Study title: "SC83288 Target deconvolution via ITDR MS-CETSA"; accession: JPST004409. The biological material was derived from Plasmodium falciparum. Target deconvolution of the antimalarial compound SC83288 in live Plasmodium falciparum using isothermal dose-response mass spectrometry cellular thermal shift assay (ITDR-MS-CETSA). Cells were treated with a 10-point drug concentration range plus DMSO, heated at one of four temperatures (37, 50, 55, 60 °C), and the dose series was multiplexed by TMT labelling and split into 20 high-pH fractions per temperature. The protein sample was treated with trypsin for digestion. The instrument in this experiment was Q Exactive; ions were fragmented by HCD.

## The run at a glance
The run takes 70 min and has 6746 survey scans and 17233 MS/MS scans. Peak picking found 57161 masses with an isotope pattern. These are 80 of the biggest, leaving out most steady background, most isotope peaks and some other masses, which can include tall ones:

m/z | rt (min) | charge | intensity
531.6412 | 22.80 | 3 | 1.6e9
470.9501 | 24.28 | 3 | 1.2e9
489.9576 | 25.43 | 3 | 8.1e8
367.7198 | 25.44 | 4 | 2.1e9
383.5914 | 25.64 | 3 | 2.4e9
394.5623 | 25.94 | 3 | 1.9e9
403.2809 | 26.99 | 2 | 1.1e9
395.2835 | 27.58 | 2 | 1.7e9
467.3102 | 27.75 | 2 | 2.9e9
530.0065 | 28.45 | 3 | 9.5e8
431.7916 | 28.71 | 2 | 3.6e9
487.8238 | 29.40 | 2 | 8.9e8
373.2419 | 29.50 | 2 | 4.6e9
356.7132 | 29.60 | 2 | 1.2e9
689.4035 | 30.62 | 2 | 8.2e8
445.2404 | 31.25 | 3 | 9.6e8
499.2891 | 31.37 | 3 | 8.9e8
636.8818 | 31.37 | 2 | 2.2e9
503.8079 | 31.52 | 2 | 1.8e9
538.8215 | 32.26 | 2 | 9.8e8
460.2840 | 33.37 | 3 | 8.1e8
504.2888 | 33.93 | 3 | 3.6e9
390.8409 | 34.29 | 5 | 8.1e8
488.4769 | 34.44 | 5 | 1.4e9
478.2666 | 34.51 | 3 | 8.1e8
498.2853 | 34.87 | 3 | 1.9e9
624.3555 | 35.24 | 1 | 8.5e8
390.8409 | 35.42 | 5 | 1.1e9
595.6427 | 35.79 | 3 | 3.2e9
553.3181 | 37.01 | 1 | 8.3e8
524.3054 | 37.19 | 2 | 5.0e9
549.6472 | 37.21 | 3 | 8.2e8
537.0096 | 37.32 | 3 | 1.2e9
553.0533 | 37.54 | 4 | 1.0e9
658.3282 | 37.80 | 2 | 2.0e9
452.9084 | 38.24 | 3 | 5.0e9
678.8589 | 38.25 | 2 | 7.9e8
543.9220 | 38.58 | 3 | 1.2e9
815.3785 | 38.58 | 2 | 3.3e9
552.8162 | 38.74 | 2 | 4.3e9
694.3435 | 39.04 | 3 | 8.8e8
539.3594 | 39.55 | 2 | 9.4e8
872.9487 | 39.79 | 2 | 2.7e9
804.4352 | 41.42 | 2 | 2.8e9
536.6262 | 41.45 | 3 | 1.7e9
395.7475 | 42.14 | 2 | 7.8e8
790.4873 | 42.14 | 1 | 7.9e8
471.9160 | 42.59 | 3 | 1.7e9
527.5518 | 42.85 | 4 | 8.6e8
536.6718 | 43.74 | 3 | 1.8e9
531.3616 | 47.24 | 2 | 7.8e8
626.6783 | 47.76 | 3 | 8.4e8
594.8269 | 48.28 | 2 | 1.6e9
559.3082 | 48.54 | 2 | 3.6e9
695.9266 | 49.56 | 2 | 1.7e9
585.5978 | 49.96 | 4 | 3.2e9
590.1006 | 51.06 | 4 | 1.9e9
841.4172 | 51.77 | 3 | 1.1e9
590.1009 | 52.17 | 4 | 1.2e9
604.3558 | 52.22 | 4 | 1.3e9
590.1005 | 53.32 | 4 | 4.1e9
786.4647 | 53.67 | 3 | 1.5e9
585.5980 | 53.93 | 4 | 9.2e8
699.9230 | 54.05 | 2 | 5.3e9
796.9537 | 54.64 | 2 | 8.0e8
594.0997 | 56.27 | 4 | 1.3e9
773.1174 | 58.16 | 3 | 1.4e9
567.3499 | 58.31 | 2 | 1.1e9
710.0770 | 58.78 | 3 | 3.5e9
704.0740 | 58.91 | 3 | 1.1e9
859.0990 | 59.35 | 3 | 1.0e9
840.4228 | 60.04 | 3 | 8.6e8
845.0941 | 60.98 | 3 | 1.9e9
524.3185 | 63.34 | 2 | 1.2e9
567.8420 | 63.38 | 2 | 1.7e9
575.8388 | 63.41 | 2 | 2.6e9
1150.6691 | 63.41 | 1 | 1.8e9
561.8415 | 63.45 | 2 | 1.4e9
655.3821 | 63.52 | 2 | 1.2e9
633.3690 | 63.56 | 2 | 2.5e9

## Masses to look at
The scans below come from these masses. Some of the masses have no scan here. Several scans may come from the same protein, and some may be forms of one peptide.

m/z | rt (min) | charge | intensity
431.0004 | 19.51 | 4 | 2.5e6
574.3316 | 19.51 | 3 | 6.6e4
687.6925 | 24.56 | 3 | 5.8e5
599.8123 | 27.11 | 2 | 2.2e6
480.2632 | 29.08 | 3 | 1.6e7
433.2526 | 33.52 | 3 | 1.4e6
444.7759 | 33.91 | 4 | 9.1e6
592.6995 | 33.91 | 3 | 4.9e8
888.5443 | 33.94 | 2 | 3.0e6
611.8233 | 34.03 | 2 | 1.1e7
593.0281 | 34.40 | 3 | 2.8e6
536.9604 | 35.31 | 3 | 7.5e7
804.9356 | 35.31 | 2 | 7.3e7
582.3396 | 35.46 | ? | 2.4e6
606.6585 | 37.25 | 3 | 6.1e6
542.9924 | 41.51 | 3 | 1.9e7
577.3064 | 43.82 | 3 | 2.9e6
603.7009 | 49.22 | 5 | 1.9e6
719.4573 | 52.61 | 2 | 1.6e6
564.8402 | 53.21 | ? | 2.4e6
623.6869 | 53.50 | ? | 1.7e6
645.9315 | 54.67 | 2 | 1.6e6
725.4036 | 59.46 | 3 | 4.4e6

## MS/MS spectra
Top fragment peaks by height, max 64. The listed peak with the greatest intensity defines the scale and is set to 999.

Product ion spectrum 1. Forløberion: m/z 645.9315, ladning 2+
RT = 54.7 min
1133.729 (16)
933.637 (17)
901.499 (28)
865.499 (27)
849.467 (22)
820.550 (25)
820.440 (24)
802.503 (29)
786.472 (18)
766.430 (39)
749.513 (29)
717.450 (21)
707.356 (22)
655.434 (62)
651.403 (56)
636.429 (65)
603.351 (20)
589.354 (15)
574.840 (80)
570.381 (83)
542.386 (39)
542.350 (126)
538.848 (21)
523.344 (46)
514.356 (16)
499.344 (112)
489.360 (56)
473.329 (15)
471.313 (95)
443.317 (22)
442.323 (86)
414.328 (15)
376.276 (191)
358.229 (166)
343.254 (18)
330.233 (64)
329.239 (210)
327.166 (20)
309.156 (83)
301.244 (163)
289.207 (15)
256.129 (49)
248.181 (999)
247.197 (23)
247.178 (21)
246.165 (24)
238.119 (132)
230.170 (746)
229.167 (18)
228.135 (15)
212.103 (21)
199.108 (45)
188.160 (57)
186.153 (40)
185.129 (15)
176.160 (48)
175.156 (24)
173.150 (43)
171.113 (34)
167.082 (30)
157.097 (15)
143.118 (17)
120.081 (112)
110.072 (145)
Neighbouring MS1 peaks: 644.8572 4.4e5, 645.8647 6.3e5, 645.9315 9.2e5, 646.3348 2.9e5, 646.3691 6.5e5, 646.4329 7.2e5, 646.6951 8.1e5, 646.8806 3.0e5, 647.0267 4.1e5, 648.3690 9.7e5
Match: [+229.1629]-QLAIFLK[+229.1629]
Confidence: 99%
Not ruled out: none
Fragment assignments: {"y(1)": 376.28, "y(2)": 489.36, "y(3)": 636.43, "y(4)": 749.51, "y(5)": 820.55, "y(6)": 933.64, "b(1)": 358.23, "b(2)": 471.31, "b(3)": 542.35, "b(4)": 655.43, "b(5)": 802.50, "a(1)": 330.23, "a(2)": 443.32, "a(3)": 514.36, "immonium F": 120.08, "intact tag": 230.17}

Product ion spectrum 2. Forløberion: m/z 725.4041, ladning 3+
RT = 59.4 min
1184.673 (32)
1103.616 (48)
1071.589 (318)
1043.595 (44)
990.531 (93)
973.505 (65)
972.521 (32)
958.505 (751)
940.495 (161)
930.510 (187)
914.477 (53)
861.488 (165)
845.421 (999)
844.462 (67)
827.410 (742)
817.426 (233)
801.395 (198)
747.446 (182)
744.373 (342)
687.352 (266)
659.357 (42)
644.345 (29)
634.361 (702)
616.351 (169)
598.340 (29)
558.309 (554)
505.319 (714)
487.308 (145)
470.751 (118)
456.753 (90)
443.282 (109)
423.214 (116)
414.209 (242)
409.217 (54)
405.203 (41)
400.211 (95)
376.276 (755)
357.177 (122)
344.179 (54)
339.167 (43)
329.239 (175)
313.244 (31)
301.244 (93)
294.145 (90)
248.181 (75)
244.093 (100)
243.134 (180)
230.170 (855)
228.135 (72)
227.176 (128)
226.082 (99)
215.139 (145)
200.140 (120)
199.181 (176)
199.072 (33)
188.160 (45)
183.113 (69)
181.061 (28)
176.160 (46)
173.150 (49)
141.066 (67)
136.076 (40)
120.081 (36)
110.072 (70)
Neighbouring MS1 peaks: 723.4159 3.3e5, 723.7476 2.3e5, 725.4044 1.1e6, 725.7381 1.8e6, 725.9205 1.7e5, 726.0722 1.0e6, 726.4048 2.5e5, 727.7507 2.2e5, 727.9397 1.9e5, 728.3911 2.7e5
Match: [+229.1629]-VNDEGTLLLENLEEK[+229.1629]
Confidence: 99%
Not ruled out: none
Fragment assignments: {"y(1)": 376.28, "y(2)": 505.32, "y(3)": 634.36, "y(4)": 747.45, "y(5)": 861.49, "y(6)": 990.53, "y(7)": 1103.62, "b(1)": 329.24, "b(2)": 443.28, "b(3)": 558.31, "b(4)": 687.35, "b(5)": 744.37, "b(6)": 845.42, "b(7)": 958.51, "b(8)": 1071.59, "b(9)": 1184.67, "y(2)-H2O": 487.31, "y(3)-H2O": 616.35, "y(5)-NH3": 844.46, "y(6)-H2O": 972.52, "y(6)-NH3": 973.51, "y(14)-H2O++": 914.48, "b(6)-H2O": 827.41, "b(7)-H2O": 940.50, "a(1)": 301.24, "a(4)": 659.36, "a(6)": 817.43, "a(7)": 930.51, "a(8)": 1043.60, "int. LL-CO": 199.18, "int. NL-CO": 200.14, "int. TL": 215.14, "int. EN-H2O": 226.08, "int. LL": 227.18, "int. NL": 228.14, "int. LE": 243.13, "int. EN": 244.09, "int. LEN-H2O": 339.17, "int. LEN": 357.18, "intact tag": 230.17}

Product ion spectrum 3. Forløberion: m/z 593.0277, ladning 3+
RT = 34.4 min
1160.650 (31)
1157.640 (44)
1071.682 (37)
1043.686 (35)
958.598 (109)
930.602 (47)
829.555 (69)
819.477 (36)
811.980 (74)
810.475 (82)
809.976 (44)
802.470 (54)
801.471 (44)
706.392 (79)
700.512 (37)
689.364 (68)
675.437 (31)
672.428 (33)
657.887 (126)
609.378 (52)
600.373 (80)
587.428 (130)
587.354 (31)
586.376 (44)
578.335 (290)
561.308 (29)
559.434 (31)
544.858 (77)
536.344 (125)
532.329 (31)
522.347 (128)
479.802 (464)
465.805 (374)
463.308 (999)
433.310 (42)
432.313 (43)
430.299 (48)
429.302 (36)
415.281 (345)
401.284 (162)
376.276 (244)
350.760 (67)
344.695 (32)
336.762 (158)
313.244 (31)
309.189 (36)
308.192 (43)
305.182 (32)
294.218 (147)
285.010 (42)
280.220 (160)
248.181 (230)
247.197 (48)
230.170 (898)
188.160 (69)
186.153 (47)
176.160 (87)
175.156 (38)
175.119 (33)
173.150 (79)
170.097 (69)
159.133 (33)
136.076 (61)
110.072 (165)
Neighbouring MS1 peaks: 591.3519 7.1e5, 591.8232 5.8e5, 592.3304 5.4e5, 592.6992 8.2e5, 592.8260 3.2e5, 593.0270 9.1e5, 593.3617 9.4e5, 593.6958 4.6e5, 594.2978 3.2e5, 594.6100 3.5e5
Match: [+229.1629]-K[+229.1629]IEELQN[+0.9840]SK[+229.1629]
Confidence: 99%
Not ruled out: none
Fragment assignments: {"y(1)": 376.28, "y(2)": 463.31, "y(3)": 578.34, "y(4)": 706.39, "y(5)": 819.48, "b(1)": 587.43, "b(1)++": 294.22, "b(2)": 700.51, "b(2)++": 350.76, "b(3)": 829.56, "b(3)++": 415.28, "b(4)": 958.60, "b(4)++": 479.80, "b(5)": 1071.68, "b(5)++": 536.34, "b(6)++": 600.37, "b(7)++": 657.89, "y(3)-NH3": 561.31, "y(4)-NH3": 689.36, "y(4)-H2O++": 344.70, "y(5)-H2O": 801.47, "a(1)": 559.43, "a(4)": 930.60, "a(5)": 1043.69, "prec-NH3+++": 587.35, "intact tag": 230.17}

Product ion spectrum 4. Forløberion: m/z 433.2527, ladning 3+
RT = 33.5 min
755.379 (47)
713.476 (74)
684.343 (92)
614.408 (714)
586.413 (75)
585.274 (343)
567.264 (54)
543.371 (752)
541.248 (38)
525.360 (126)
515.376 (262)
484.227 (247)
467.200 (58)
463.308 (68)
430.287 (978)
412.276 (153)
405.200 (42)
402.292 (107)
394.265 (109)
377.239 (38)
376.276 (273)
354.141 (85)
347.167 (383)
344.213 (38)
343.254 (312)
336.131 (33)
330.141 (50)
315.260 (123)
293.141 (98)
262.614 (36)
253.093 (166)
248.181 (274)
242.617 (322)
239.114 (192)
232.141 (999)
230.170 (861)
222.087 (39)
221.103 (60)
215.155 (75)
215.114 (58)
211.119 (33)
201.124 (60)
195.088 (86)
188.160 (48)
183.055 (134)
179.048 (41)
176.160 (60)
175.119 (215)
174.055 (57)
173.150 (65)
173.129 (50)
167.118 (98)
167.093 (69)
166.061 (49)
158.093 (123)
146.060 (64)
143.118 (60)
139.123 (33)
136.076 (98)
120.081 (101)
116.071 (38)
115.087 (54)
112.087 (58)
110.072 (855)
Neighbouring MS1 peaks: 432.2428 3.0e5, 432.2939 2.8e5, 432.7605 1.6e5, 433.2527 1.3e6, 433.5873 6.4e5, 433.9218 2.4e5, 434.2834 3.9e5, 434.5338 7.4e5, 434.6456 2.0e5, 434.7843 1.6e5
Match: [+229.1629]-LSIAVTHDGR
Confidence: 99%
Not ruled out: none
Fragment assignments: {"y(1)": 175.12, "y(2)": 232.14, "y(3)": 347.17, "y(4)": 484.23, "y(4)++": 242.62, "y(5)": 585.27, "y(5)++": 293.14, "y(6)": 684.34, "y(7)": 755.38, "b(1)": 343.25, "b(2)": 430.29, "b(3)": 543.37, "b(4)": 614.41, "b(5)": 713.48, "y(1)-NH3": 158.09, "y(2)-NH3": 215.11, "y(3)-NH3": 330.14, "y(4)-NH3": 467.20, "y(5)-H2O": 567.26, "b(2)-H2O": 412.28, "b(3)-H2O": 525.36, "a(1)": 315.26, "a(2)": 402.29, "a(3)": 515.38, "a(4)": 586.41, "int. SI-CO": 173.13, "int. SI": 201.12, "int. TH-CO": 211.12, "int. TH-H2O": 221.10, "int. TH": 239.11, "int. HD": 253.09, "int. THD-H2O": 336.13, "int. THD": 354.14, "immonium H": 110.07, "immonium R-NH3": 112.09, "intact tag": 230.17}

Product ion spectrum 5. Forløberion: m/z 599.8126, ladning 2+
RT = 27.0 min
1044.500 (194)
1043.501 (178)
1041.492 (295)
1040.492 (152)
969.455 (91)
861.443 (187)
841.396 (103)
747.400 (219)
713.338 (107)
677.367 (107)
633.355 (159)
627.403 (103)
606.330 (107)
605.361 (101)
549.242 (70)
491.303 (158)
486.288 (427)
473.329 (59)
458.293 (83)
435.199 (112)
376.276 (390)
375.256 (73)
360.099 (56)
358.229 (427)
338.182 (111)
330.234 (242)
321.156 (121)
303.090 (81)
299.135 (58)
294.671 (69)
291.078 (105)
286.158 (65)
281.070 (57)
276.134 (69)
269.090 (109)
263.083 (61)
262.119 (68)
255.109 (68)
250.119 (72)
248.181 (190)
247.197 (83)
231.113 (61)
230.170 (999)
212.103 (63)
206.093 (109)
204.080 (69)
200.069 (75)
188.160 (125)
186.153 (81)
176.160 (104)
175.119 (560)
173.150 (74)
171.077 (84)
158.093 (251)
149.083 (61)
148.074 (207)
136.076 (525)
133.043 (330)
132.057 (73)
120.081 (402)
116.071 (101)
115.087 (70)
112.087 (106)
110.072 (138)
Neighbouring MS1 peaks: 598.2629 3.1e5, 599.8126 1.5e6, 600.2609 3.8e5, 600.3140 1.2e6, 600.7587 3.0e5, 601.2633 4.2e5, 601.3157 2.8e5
Match: [+229.1629]-QQFNNYR
Confidence: 99%
Not ruled out: none
Fragment assignments: {"y(1)": 175.12, "y(2)": 338.18, "y(5)": 713.34, "y(6)": 841.40, "b(1)": 358.23, "b(2)": 486.29, "b(3)": 633.36, "b(4)": 747.40, "b(5)": 861.44, "y(1)-NH3": 158.09, "y(2)-NH3": 321.16, "y(3)-NH3": 435.20, "y(4)-NH3": 549.24, "a(1)": 330.23, "a(2)": 458.29, "a(3)": 605.36, "int. FN": 262.12, "int. QF": 276.13, "immonium R-NH3": 112.09, "immonium F": 120.08, "immonium Y": 136.08, "intact tag": 230.17}

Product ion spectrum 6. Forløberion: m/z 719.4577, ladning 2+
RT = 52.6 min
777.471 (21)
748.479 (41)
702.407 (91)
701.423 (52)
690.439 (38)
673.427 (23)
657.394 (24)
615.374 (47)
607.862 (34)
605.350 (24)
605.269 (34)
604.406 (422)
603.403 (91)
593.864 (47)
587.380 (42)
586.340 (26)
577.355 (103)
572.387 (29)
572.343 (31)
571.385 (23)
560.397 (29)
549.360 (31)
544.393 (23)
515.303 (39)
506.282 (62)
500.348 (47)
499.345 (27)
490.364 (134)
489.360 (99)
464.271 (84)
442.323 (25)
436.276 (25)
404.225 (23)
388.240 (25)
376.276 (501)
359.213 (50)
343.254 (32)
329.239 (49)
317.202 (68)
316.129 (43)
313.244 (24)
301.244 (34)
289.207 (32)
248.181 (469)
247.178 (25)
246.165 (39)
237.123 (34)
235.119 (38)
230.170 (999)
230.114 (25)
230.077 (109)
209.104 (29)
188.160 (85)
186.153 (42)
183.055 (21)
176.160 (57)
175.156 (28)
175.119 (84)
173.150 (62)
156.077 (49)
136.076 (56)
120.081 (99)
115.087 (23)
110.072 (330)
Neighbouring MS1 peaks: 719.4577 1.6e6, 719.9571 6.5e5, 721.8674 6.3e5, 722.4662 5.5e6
Match: [+229.1629]-SFLISTAIK[+229.1629]
Confidence: 99%
Not ruled out: none
Fragment assignments: {"y(1)": 376.28, "y(2)": 489.36, "y(3)": 560.40, "y(5)": 748.48, "b(1)": 317.20, "b(2)": 464.27, "b(3)": 577.36, "b(4)": 690.44, "b(5)": 777.47, "a(1)": 289.21, "a(2)": 436.28, "a(3)": 549.36, "immonium F": 120.08, "intact tag": 230.17}

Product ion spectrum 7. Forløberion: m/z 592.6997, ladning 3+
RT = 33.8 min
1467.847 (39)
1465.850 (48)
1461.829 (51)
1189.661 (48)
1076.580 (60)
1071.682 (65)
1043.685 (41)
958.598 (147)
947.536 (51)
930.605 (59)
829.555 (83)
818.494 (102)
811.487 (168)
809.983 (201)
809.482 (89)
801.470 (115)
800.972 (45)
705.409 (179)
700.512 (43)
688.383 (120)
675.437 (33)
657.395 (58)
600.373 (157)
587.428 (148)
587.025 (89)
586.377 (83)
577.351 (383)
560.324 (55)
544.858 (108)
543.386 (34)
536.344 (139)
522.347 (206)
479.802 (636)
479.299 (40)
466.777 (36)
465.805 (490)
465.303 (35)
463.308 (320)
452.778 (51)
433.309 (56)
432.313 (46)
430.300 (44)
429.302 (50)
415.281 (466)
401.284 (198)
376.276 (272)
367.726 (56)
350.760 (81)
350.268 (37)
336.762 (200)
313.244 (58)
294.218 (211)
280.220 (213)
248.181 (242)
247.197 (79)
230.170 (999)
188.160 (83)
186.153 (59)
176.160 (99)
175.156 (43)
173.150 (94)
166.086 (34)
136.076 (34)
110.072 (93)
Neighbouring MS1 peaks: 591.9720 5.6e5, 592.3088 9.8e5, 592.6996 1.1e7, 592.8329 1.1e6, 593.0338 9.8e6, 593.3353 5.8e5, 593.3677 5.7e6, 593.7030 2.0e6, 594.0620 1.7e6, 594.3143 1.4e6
Against scan 3, the neutral mass is about 0.98 Da lighter. Shared peaks include that scan's b(3)++, b(4), b(4)++, b(5), b(5)++, b(6)++, y(1) and y(2). Shifted by that mass, divided by the ion's charge: that scan's b(7)++ to 657.40, y(3) to 577.35, y(4) to 705.41, y(5) to 818.49.
Match: [+229.1629]-K[+229.1629]IEELQNSK[+229.1629]
Confidence: 99%
Not ruled out: none
Fragment assignments: {"y(1)": 376.28, "y(2)": 463.31, "y(3)": 577.35, "y(4)": 705.41, "y(5)": 818.49, "y(6)": 947.54, "y(7)": 1076.58, "y(8)": 1189.66, "b(1)": 587.43, "b(1)++": 294.22, "b(2)": 700.51, "b(2)++": 350.76, "b(3)": 829.56, "b(3)++": 415.28, "b(4)": 958.60, "b(4)++": 479.80, "b(5)": 1071.68, "b(5)++": 536.34, "b(6)++": 600.37, "b(7)++": 657.40, "y(3)-NH3": 560.32, "y(4)-NH3": 688.38, "y(5)-NH3": 801.47, "a(4)": 930.61, "a(5)": 1043.69, "prec-NH3+++": 587.03, "intact tag": 230.17}

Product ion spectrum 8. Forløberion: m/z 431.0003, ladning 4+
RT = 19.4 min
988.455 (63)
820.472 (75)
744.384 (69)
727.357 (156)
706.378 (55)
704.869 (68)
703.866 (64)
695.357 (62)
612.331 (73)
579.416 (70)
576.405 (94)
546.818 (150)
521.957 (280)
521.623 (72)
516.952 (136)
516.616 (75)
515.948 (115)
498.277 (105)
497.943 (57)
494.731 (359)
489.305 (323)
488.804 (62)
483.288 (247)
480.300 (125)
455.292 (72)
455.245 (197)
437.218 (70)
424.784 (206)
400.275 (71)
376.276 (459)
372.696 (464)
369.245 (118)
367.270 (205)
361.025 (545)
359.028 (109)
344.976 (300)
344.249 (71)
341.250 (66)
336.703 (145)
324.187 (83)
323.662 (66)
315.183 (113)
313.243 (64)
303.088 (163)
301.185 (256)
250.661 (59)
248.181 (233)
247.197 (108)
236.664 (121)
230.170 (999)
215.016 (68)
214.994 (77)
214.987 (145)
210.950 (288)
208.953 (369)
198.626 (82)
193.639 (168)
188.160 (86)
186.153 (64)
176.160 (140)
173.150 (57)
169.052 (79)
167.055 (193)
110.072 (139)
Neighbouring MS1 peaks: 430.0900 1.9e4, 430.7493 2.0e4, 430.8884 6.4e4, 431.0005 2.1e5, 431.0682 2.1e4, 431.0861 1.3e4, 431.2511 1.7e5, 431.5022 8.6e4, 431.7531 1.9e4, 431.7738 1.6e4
Match: [+229.1629]-RNEDEDK[+229.1629]K[+229.1629]
Confidence: 99%
Not ruled out: none
Fragment assignments: {"y(1)": 376.28, "y(2)++": 367.27, "y(3)++": 424.78, "y(4)++": 489.31, "y(5)++": 546.82, "b(1)++": 193.64, "b(2)++": 250.66, "b(3)++": 315.18, "b(4)": 744.38, "b(4)++": 372.70, "b(5)++": 437.22, "b(6)": 988.46, "b(6)++": 494.73, "y(4)-H2O++": 480.30, "b(2)-NH3": 483.29, "b(3)-NH3": 612.33, "b(4)-NH3": 727.36, "intact tag": 230.17}

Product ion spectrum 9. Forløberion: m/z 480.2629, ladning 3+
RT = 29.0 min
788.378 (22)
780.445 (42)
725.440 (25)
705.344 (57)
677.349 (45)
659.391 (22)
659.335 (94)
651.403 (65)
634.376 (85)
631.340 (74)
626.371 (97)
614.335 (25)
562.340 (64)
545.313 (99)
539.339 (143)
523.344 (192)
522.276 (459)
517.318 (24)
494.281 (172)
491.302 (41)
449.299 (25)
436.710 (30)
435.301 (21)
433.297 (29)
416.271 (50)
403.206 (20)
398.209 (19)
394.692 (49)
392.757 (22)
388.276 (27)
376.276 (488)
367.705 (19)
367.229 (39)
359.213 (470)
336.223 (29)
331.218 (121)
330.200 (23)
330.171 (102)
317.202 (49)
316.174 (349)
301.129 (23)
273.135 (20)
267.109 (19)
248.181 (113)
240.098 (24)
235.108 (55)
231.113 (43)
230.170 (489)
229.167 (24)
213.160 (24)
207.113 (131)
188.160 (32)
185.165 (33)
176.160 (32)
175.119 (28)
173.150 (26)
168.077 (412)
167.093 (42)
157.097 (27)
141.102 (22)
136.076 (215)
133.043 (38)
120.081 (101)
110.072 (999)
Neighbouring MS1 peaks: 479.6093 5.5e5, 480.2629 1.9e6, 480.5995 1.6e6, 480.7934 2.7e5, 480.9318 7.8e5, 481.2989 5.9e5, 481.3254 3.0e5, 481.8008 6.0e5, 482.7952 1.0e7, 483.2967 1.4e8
Match: [+229.1629]-EYHEQFK[+229.1629]
Confidence: 99%
Not ruled out: none
Fragment assignments: {"y(1)": 376.28, "y(2)": 523.34, "y(3)": 651.40, "y(4)": 780.45, "b(1)": 359.21, "b(2)": 522.28, "b(3)": 659.34, "b(3)++": 330.17, "b(4)": 788.38, "b(4)++": 394.69, "y(3)-NH3": 634.38, "a(1)": 331.22, "a(2)": 494.28, "a(3)": 631.34, "int. HE": 267.11, "int. YH-CO": 273.14, "int. YH": 301.13, "immonium H": 110.07, "immonium F": 120.08, "immonium Y": 136.08, "intact tag": 230.17}

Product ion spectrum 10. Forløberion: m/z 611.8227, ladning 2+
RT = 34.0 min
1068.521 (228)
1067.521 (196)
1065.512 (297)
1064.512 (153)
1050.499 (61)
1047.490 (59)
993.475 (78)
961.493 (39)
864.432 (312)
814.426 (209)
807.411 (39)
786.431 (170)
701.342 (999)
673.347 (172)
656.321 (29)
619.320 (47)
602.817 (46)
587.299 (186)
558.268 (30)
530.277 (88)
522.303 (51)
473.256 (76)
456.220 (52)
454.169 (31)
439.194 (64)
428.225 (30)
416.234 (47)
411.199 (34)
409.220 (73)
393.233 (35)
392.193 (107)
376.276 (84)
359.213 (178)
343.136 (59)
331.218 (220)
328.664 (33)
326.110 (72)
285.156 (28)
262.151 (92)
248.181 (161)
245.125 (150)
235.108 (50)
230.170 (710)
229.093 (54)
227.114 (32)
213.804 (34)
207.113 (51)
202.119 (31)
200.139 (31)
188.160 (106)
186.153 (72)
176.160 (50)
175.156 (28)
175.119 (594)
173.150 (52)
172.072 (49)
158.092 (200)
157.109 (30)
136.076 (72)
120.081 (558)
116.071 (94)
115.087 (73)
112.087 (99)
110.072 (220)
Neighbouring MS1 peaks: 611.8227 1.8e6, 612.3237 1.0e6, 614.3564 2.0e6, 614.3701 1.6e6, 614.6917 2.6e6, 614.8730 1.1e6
Match: [+229.1629]-EGGGGNIFSR
Confidence: 99%
Not ruled out: none
Fragment assignments: {"y(1)": 175.12, "y(2)": 262.15, "y(3)": 409.22, "y(4)": 522.30, "y(8)": 807.41, "y(9)": 864.43, "b(1)": 359.21, "b(2)": 416.23, "b(3)": 473.26, "b(4)": 530.28, "b(5)": 587.30, "b(6)": 701.34, "b(7)": 814.43, "b(8)": 961.49, "y(1)-H2O": 157.11, "y(1)-NH3": 158.09, "y(2)-NH3": 245.13, "y(3)-NH3": 392.19, "y(5)-NH3": 619.32, "a(1)": 331.22, "a(6)": 673.35, "a(7)": 786.43, "prec-H2O++": 602.82, "int. GN": 172.07, "int. FS-CO": 207.11, "int. GGN": 229.09, "int. FS": 235.11, "int. GNI": 285.16, "immonium R-NH3": 112.09, "immonium F": 120.08, "intact tag": 230.17}

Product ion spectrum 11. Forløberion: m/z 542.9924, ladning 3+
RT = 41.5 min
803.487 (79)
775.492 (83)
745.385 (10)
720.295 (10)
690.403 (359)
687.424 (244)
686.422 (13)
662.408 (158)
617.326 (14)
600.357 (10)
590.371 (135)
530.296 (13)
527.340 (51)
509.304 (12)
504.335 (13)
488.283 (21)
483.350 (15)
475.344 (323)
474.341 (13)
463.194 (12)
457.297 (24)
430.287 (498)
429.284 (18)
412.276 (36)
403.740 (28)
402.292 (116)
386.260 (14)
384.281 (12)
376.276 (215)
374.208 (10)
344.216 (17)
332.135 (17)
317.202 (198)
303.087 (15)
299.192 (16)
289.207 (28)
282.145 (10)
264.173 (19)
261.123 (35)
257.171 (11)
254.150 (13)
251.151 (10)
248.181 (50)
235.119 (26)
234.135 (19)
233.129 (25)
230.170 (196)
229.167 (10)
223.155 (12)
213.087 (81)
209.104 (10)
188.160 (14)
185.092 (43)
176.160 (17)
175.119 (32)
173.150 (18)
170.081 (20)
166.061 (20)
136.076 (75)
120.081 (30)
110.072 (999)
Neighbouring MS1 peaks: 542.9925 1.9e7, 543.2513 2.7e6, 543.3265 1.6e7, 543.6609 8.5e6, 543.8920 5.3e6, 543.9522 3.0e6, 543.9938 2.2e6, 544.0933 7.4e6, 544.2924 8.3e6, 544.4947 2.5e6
Match: [+229.1629]-SIPYIHPDVK[+229.1629]
Confidence: 99%
Not ruled out: none
Fragment assignments: {"y(1)": 376.28, "y(2)": 475.34, "y(3)": 590.37, "y(4)": 687.42, "y(4)++": 344.22, "b(1)": 317.20, "b(2)": 430.29, "b(3)": 527.34, "b(4)": 690.40, "b(5)": 803.49, "y(5)-H2O++": 403.74, "b(2)-H2O": 412.28, "a(1)": 289.21, "a(2)": 402.29, "a(4)": 662.41, "a(5)": 775.49, "int. PD-CO": 185.09, "int. PD": 213.09, "int. IH-CO": 223.16, "int. PY-CO": 233.13, "int. HP": 235.12, "int. IH": 251.15, "int. PY": 261.12, "int. IPY": 374.21, "immonium H": 110.07, "immonium Y": 136.08, "intact tag": 230.17}

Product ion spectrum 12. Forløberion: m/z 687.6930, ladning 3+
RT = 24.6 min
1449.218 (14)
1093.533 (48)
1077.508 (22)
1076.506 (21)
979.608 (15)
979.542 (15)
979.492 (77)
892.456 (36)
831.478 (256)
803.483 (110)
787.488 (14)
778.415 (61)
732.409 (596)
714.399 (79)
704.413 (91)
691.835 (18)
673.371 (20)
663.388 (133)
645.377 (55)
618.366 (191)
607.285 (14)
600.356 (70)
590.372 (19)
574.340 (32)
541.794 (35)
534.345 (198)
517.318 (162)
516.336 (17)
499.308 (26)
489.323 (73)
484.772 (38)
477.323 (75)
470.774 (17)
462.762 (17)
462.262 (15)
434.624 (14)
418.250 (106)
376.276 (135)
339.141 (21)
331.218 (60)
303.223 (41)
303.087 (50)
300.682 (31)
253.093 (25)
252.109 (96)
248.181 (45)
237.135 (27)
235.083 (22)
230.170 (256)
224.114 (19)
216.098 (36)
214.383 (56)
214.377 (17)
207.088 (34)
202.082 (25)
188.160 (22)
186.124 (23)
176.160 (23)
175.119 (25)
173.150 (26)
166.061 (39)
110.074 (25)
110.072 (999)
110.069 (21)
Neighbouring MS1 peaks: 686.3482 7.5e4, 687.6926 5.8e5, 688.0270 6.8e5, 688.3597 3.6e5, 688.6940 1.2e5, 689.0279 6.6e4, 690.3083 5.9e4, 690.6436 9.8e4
Match: [+229.1629]-TSVTNVHNSNDEGTK[+229.1629]
Confidence: 99%
Not ruled out: none
Fragment assignments: {"y(1)": 376.28, "y(2)": 477.32, "y(3)": 534.35, "y(4)": 663.39, "y(5)": 778.42, "y(6)": 892.46, "y(7)": 979.49, "y(8)": 1093.53, "b(1)": 331.22, "b(2)": 418.25, "b(3)": 517.32, "b(4)": 618.37, "b(5)": 732.41, "b(6)": 831.48, "b(7)++": 484.77, "b(8)++": 541.79, "y(3)-H2O": 516.34, "y(4)-H2O": 645.38, "y(8)-NH3": 1076.51, "y(9)-NH3++": 607.29, "b(3)-H2O": 499.31, "b(4)-H2O": 600.36, "b(5)-H2O": 714.40, "a(1)": 303.22, "a(3)": 489.32, "a(4)": 590.37, "a(5)": 704.41, "a(6)": 803.48, "int. NS": 202.08, "int. TN": 216.10, "int. HN-CO": 224.11, "int. VH": 237.14, "int. HN": 252.11, "int. HNS": 339.14, "immonium H": 110.07, "intact tag": 230.17, "y(8)-NH3 isotope": 1077.51}

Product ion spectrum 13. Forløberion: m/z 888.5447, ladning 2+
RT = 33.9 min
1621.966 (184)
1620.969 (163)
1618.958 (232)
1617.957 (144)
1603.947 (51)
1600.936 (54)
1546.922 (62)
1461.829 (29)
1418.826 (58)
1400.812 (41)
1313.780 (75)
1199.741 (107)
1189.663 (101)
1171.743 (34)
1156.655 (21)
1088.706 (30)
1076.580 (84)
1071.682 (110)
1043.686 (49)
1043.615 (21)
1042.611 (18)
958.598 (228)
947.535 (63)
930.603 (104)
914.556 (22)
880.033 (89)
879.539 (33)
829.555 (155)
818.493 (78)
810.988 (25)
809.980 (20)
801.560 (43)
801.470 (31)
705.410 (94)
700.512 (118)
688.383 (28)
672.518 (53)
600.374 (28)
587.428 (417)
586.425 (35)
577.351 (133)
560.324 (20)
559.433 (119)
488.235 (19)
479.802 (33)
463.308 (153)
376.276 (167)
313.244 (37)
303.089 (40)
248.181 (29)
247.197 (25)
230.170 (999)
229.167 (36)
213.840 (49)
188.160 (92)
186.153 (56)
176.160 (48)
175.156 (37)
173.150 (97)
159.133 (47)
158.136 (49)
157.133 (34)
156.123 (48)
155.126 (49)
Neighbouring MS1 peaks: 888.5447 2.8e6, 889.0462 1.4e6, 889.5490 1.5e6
The same neutral mass as scan 7, in a different charge state and at about the same time. Recurring here: that scan's y(1), y(2), y(3), y(4), y(5), y(6), y(7) and y(8).
Match: [+229.1629]-K[+229.1629]IEELQNSK[+229.1629]
Confidence: 99%
Not ruled out: none
Fragment assignments: {"y(1)": 376.28, "y(2)": 463.31, "y(3)": 577.35, "y(4)": 705.41, "y(5)": 818.49, "y(6)": 947.54, "y(7)": 1076.58, "y(8)": 1189.66, "b(1)": 587.43, "b(2)": 700.51, "b(3)": 829.56, "b(4)": 958.60, "b(4)++": 479.80, "b(5)": 1071.68, "b(6)": 1199.74, "b(6)++": 600.37, "b(7)": 1313.78, "b(8)": 1400.81, "y(3)-NH3": 560.32, "y(4)-NH3": 688.38, "y(5)-NH3": 801.47, "a(1)": 559.43, "a(2)": 672.52, "a(3)": 801.56, "a(4)": 930.60, "a(5)": 1043.69, "a(6)": 1171.74, "prec-H2O++": 879.54, "prec-NH3++": 880.03, "intact tag": 230.17}

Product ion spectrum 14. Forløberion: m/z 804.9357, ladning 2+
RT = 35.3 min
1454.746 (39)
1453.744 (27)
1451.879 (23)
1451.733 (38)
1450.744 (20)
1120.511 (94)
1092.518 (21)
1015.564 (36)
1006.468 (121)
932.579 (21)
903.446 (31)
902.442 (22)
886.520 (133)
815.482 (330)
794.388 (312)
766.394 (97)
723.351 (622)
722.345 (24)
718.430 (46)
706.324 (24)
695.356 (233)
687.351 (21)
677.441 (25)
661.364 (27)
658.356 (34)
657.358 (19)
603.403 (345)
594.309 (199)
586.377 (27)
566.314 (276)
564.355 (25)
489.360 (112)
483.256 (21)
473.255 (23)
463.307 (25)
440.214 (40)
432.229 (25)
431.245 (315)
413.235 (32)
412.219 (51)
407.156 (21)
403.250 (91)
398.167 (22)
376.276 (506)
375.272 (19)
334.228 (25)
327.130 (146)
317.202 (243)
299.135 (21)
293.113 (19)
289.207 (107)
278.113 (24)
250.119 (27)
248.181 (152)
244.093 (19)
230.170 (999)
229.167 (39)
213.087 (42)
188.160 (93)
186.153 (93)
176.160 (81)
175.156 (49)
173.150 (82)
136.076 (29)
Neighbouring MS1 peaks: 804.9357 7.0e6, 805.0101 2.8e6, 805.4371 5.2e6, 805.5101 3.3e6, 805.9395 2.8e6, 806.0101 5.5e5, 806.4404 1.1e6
Match: [+229.1629]-SNYEAPDNIK[+229.1629]
Confidence: 99%
Not ruled out: none
Fragment assignments: {"y(1)": 376.28, "y(2)": 489.36, "y(3)": 603.40, "y(4)": 718.43, "y(5)": 815.48, "y(6)": 886.52, "y(7)": 1015.56, "b(1)": 317.20, "b(2)": 431.25, "b(3)": 594.31, "b(4)": 723.35, "b(5)": 794.39, "b(7)": 1006.47, "b(8)": 1120.51, "y(3)-NH3": 586.38, "b(2)-H2O": 413.24, "b(4)-NH3": 706.32, "a(1)": 289.21, "a(2)": 403.25, "a(3)": 566.31, "a(4)": 695.36, "a(5)": 766.39, "a(8)": 1092.52, "int. PD": 213.09, "int. NY-CO": 250.12, "int. NY": 278.11, "int. YE": 293.11, "int. PDN": 327.13, "int. APDN": 398.17, "int. NYE": 407.16, "int. PDNI": 440.21, "immonium Y": 136.08, "intact tag": 230.17}

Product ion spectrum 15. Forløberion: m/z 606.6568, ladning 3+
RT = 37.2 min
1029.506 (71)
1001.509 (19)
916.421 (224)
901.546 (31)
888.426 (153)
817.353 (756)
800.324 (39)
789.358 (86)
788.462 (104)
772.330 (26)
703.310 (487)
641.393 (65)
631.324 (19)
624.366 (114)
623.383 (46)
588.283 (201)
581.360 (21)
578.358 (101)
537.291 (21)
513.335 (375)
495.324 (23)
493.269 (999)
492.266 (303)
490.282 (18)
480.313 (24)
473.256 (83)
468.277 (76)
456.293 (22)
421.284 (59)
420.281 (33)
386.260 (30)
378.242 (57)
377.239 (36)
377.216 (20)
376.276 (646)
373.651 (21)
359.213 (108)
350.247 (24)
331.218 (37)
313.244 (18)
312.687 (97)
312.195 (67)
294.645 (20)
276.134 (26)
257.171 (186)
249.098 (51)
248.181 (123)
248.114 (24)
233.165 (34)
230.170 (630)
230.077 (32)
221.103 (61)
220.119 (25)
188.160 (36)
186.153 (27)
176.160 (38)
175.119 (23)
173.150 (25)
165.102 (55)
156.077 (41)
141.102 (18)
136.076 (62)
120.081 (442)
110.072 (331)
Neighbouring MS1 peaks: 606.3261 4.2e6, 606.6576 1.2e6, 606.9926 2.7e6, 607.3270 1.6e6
Match: [+229.1629]-ENDDNVLFQHK[+229.1629] at M+1
Confidence: 99%
Not ruled out: none
Fragment assignments: {"y(1)": 376.28, "y(2)": 513.34, "y(2)++": 257.17, "y(3)": 641.39, "y(4)": 788.46, "y(5)": 901.55, "b(1)": 359.21, "b(2)": 473.26, "b(3)": 588.28, "b(4)": 703.31, "b(5)": 817.35, "b(6)": 916.42, "b(7)": 1029.51, "y(2)-H2O": 495.32, "y(3)-H2O": 623.38, "y(3)-NH3": 624.37, "y(3)-NH3++": 312.69, "b(5)-NH3": 800.32, "a(1)": 331.22, "a(5)": 789.36, "a(6)": 888.43, "a(7)": 1001.51, "int. ND": 230.08, "int. FQ": 276.13, "immonium H": 110.07, "immonium F": 120.08, "intact tag": 230.17}

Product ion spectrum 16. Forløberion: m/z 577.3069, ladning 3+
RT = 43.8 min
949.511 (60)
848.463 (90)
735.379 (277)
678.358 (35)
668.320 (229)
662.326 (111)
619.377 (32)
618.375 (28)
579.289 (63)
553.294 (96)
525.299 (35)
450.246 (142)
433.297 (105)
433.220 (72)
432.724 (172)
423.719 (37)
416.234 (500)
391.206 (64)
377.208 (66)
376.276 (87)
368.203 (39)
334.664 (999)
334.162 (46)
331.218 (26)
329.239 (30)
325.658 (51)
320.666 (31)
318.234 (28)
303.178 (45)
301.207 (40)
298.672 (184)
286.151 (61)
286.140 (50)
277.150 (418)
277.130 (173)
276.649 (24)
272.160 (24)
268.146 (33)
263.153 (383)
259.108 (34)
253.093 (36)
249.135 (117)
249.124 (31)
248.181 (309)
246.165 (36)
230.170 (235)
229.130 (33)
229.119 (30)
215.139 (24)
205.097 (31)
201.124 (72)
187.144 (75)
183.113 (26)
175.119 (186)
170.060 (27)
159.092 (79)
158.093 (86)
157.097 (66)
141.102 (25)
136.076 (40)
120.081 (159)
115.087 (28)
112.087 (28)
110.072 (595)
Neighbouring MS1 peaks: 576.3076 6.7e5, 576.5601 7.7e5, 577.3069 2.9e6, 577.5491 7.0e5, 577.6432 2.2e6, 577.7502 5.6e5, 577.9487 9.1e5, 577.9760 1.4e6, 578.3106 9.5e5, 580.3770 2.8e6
Match: [+229.1629]-ADHDLTIGVEFGAR
Confidence: 99%
Not ruled out: none
Fragment assignments: {"y(1)": 175.12, "y(3)": 303.18, "y(4)": 450.25, "y(5)": 579.29, "y(6)": 678.36, "y(7)": 735.38, "y(8)": 848.46, "y(9)": 949.51, "b(1)": 301.21, "b(2)": 416.23, "b(3)": 553.29, "b(3)++": 277.15, "b(4)": 668.32, "b(4)++": 334.66, "b(5)++": 391.21, "y(1)-NH3": 158.09, "y(2)-NH3": 229.13, "y(3)-NH3": 286.15, "y(4)-NH3": 433.22, "b(3)-H2O++": 268.15, "b(4)-H2O++": 325.66, "b(6)-H2O++": 432.72, "a(3)": 525.30, "int. GV": 157.10, "int. LT-CO": 187.14, "int. DL-CO": 201.12, "int. FG": 205.10, "int. LT": 215.14, "int. DL": 229.12, "int. DH": 253.09, "int. TIG": 272.16, "int. GVE": 286.14, "immonium H": 110.07, "immonium R-NH3": 112.09, "immonium F": 120.08, "intact tag": 230.17}

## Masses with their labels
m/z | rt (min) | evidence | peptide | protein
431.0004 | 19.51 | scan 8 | [+229.1629]-RNEDEDK[+229.1629]K[+229.1629] | Polyadenylate-binding protein-interacting protein 1, putative (Q8IIS9)
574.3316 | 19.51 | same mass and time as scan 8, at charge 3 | [+229.1629]-RNEDEDK[+229.1629]K[+229.1629] | Polyadenylate-binding protein-interacting protein 1, putative (Q8IIS9)
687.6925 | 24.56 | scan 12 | [+229.1629]-TSVTNVHNSNDEGTK[+229.1629] | Polyadenylate-binding protein-interacting protein 1, putative (Q8IIS9)
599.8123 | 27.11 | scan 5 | [+229.1629]-QQFNNYR | Polyadenylate-binding protein-interacting protein 1, putative (Q8IIS9)
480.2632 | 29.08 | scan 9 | [+229.1629]-EYHEQFK[+229.1629] | Merozoite surface protein 7 (C5HWN1)
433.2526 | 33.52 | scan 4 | [+229.1629]-LSIAVTHDGR | 40S ribosomal protein S4 (Q8IIU8)
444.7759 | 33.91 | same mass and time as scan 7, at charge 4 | [+229.1629]-K[+229.1629]IEELQNSK[+229.1629] | Merozoite surface protein 7 (C5HWN1)
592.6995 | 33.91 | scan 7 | [+229.1629]-K[+229.1629]IEELQNSK[+229.1629] | Merozoite surface protein 7 (C5HWN1)
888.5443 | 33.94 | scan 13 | [+229.1629]-K[+229.1629]IEELQNSK[+229.1629] | Merozoite surface protein 7 (C5HWN1)
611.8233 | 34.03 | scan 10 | [+229.1629]-EGGGGNIFSR | Polyadenylate-binding protein-interacting protein 1, putative (Q8IIS9)
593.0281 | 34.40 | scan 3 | [+229.1629]-K[+229.1629]IEELQN[+0.9840]SK[+229.1629] | Merozoite surface protein 7 (C5HWN1)
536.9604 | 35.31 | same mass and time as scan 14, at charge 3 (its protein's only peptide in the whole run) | [+229.1629]-SNYEAPDNIK[+229.1629] | Mitochondrial acidic protein MAM33, putative (Q8ILB6) (rests on one peptide)
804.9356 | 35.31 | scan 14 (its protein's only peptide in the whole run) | [+229.1629]-SNYEAPDNIK[+229.1629] | Mitochondrial acidic protein MAM33, putative (Q8ILB6) (rests on one peptide)
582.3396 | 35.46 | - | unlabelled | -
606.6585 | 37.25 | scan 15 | [+229.1629]-ENDDNVLFQHK[+229.1629] at M+1 | Polyadenylate-binding protein-interacting protein 1, putative (Q8IIS9)
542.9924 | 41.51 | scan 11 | [+229.1629]-SIPYIHPDVK[+229.1629] | 40S ribosomal protein S4 (Q8IIU8)
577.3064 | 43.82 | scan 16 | [+229.1629]-ADHDLTIGVEFGAR | rab2
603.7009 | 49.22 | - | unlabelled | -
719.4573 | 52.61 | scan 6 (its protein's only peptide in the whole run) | [+229.1629]-SFLISTAIK[+229.1629] | Zinc finger protein, putative (C0H5H1) (rests on one peptide)
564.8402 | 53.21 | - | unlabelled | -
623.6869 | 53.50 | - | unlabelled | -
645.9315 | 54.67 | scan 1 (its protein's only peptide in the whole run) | [+229.1629]-QLAIFLK[+229.1629] | Eukaryotic translation initiation factor 3 subunit L (C6KSW5) (rests on one peptide)
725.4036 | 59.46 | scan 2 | [+229.1629]-VNDEGTLLLENLEEK[+229.1629] | Polyadenylate-binding protein-interacting protein 1, putative (Q8IIS9)

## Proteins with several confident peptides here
- Scans 2, 5, 8, 10, 12 and 15: 6 peptides of Polyadenylate-binding protein-interacting protein 1, putative (PF3D7_1107300, Q8IIS9). These scans cover residues 971-977, 1475-1485, 1519-1526, 1651-1665, 2313-2327 and 3122-3131 of its 3334 residues.
- Scans 3, 7, 9 and 13: 2 peptides of Merozoite surface protein 7 (C5HWN1). These scans cover residues 71-79 and 304-310 of its 351 residues.
- Scans 4 and 11: 2 peptides of 40S ribosomal protein S4 (PF3D7_1105400, Q8IIU8). These scans cover residues 136-155 of its 261 residues.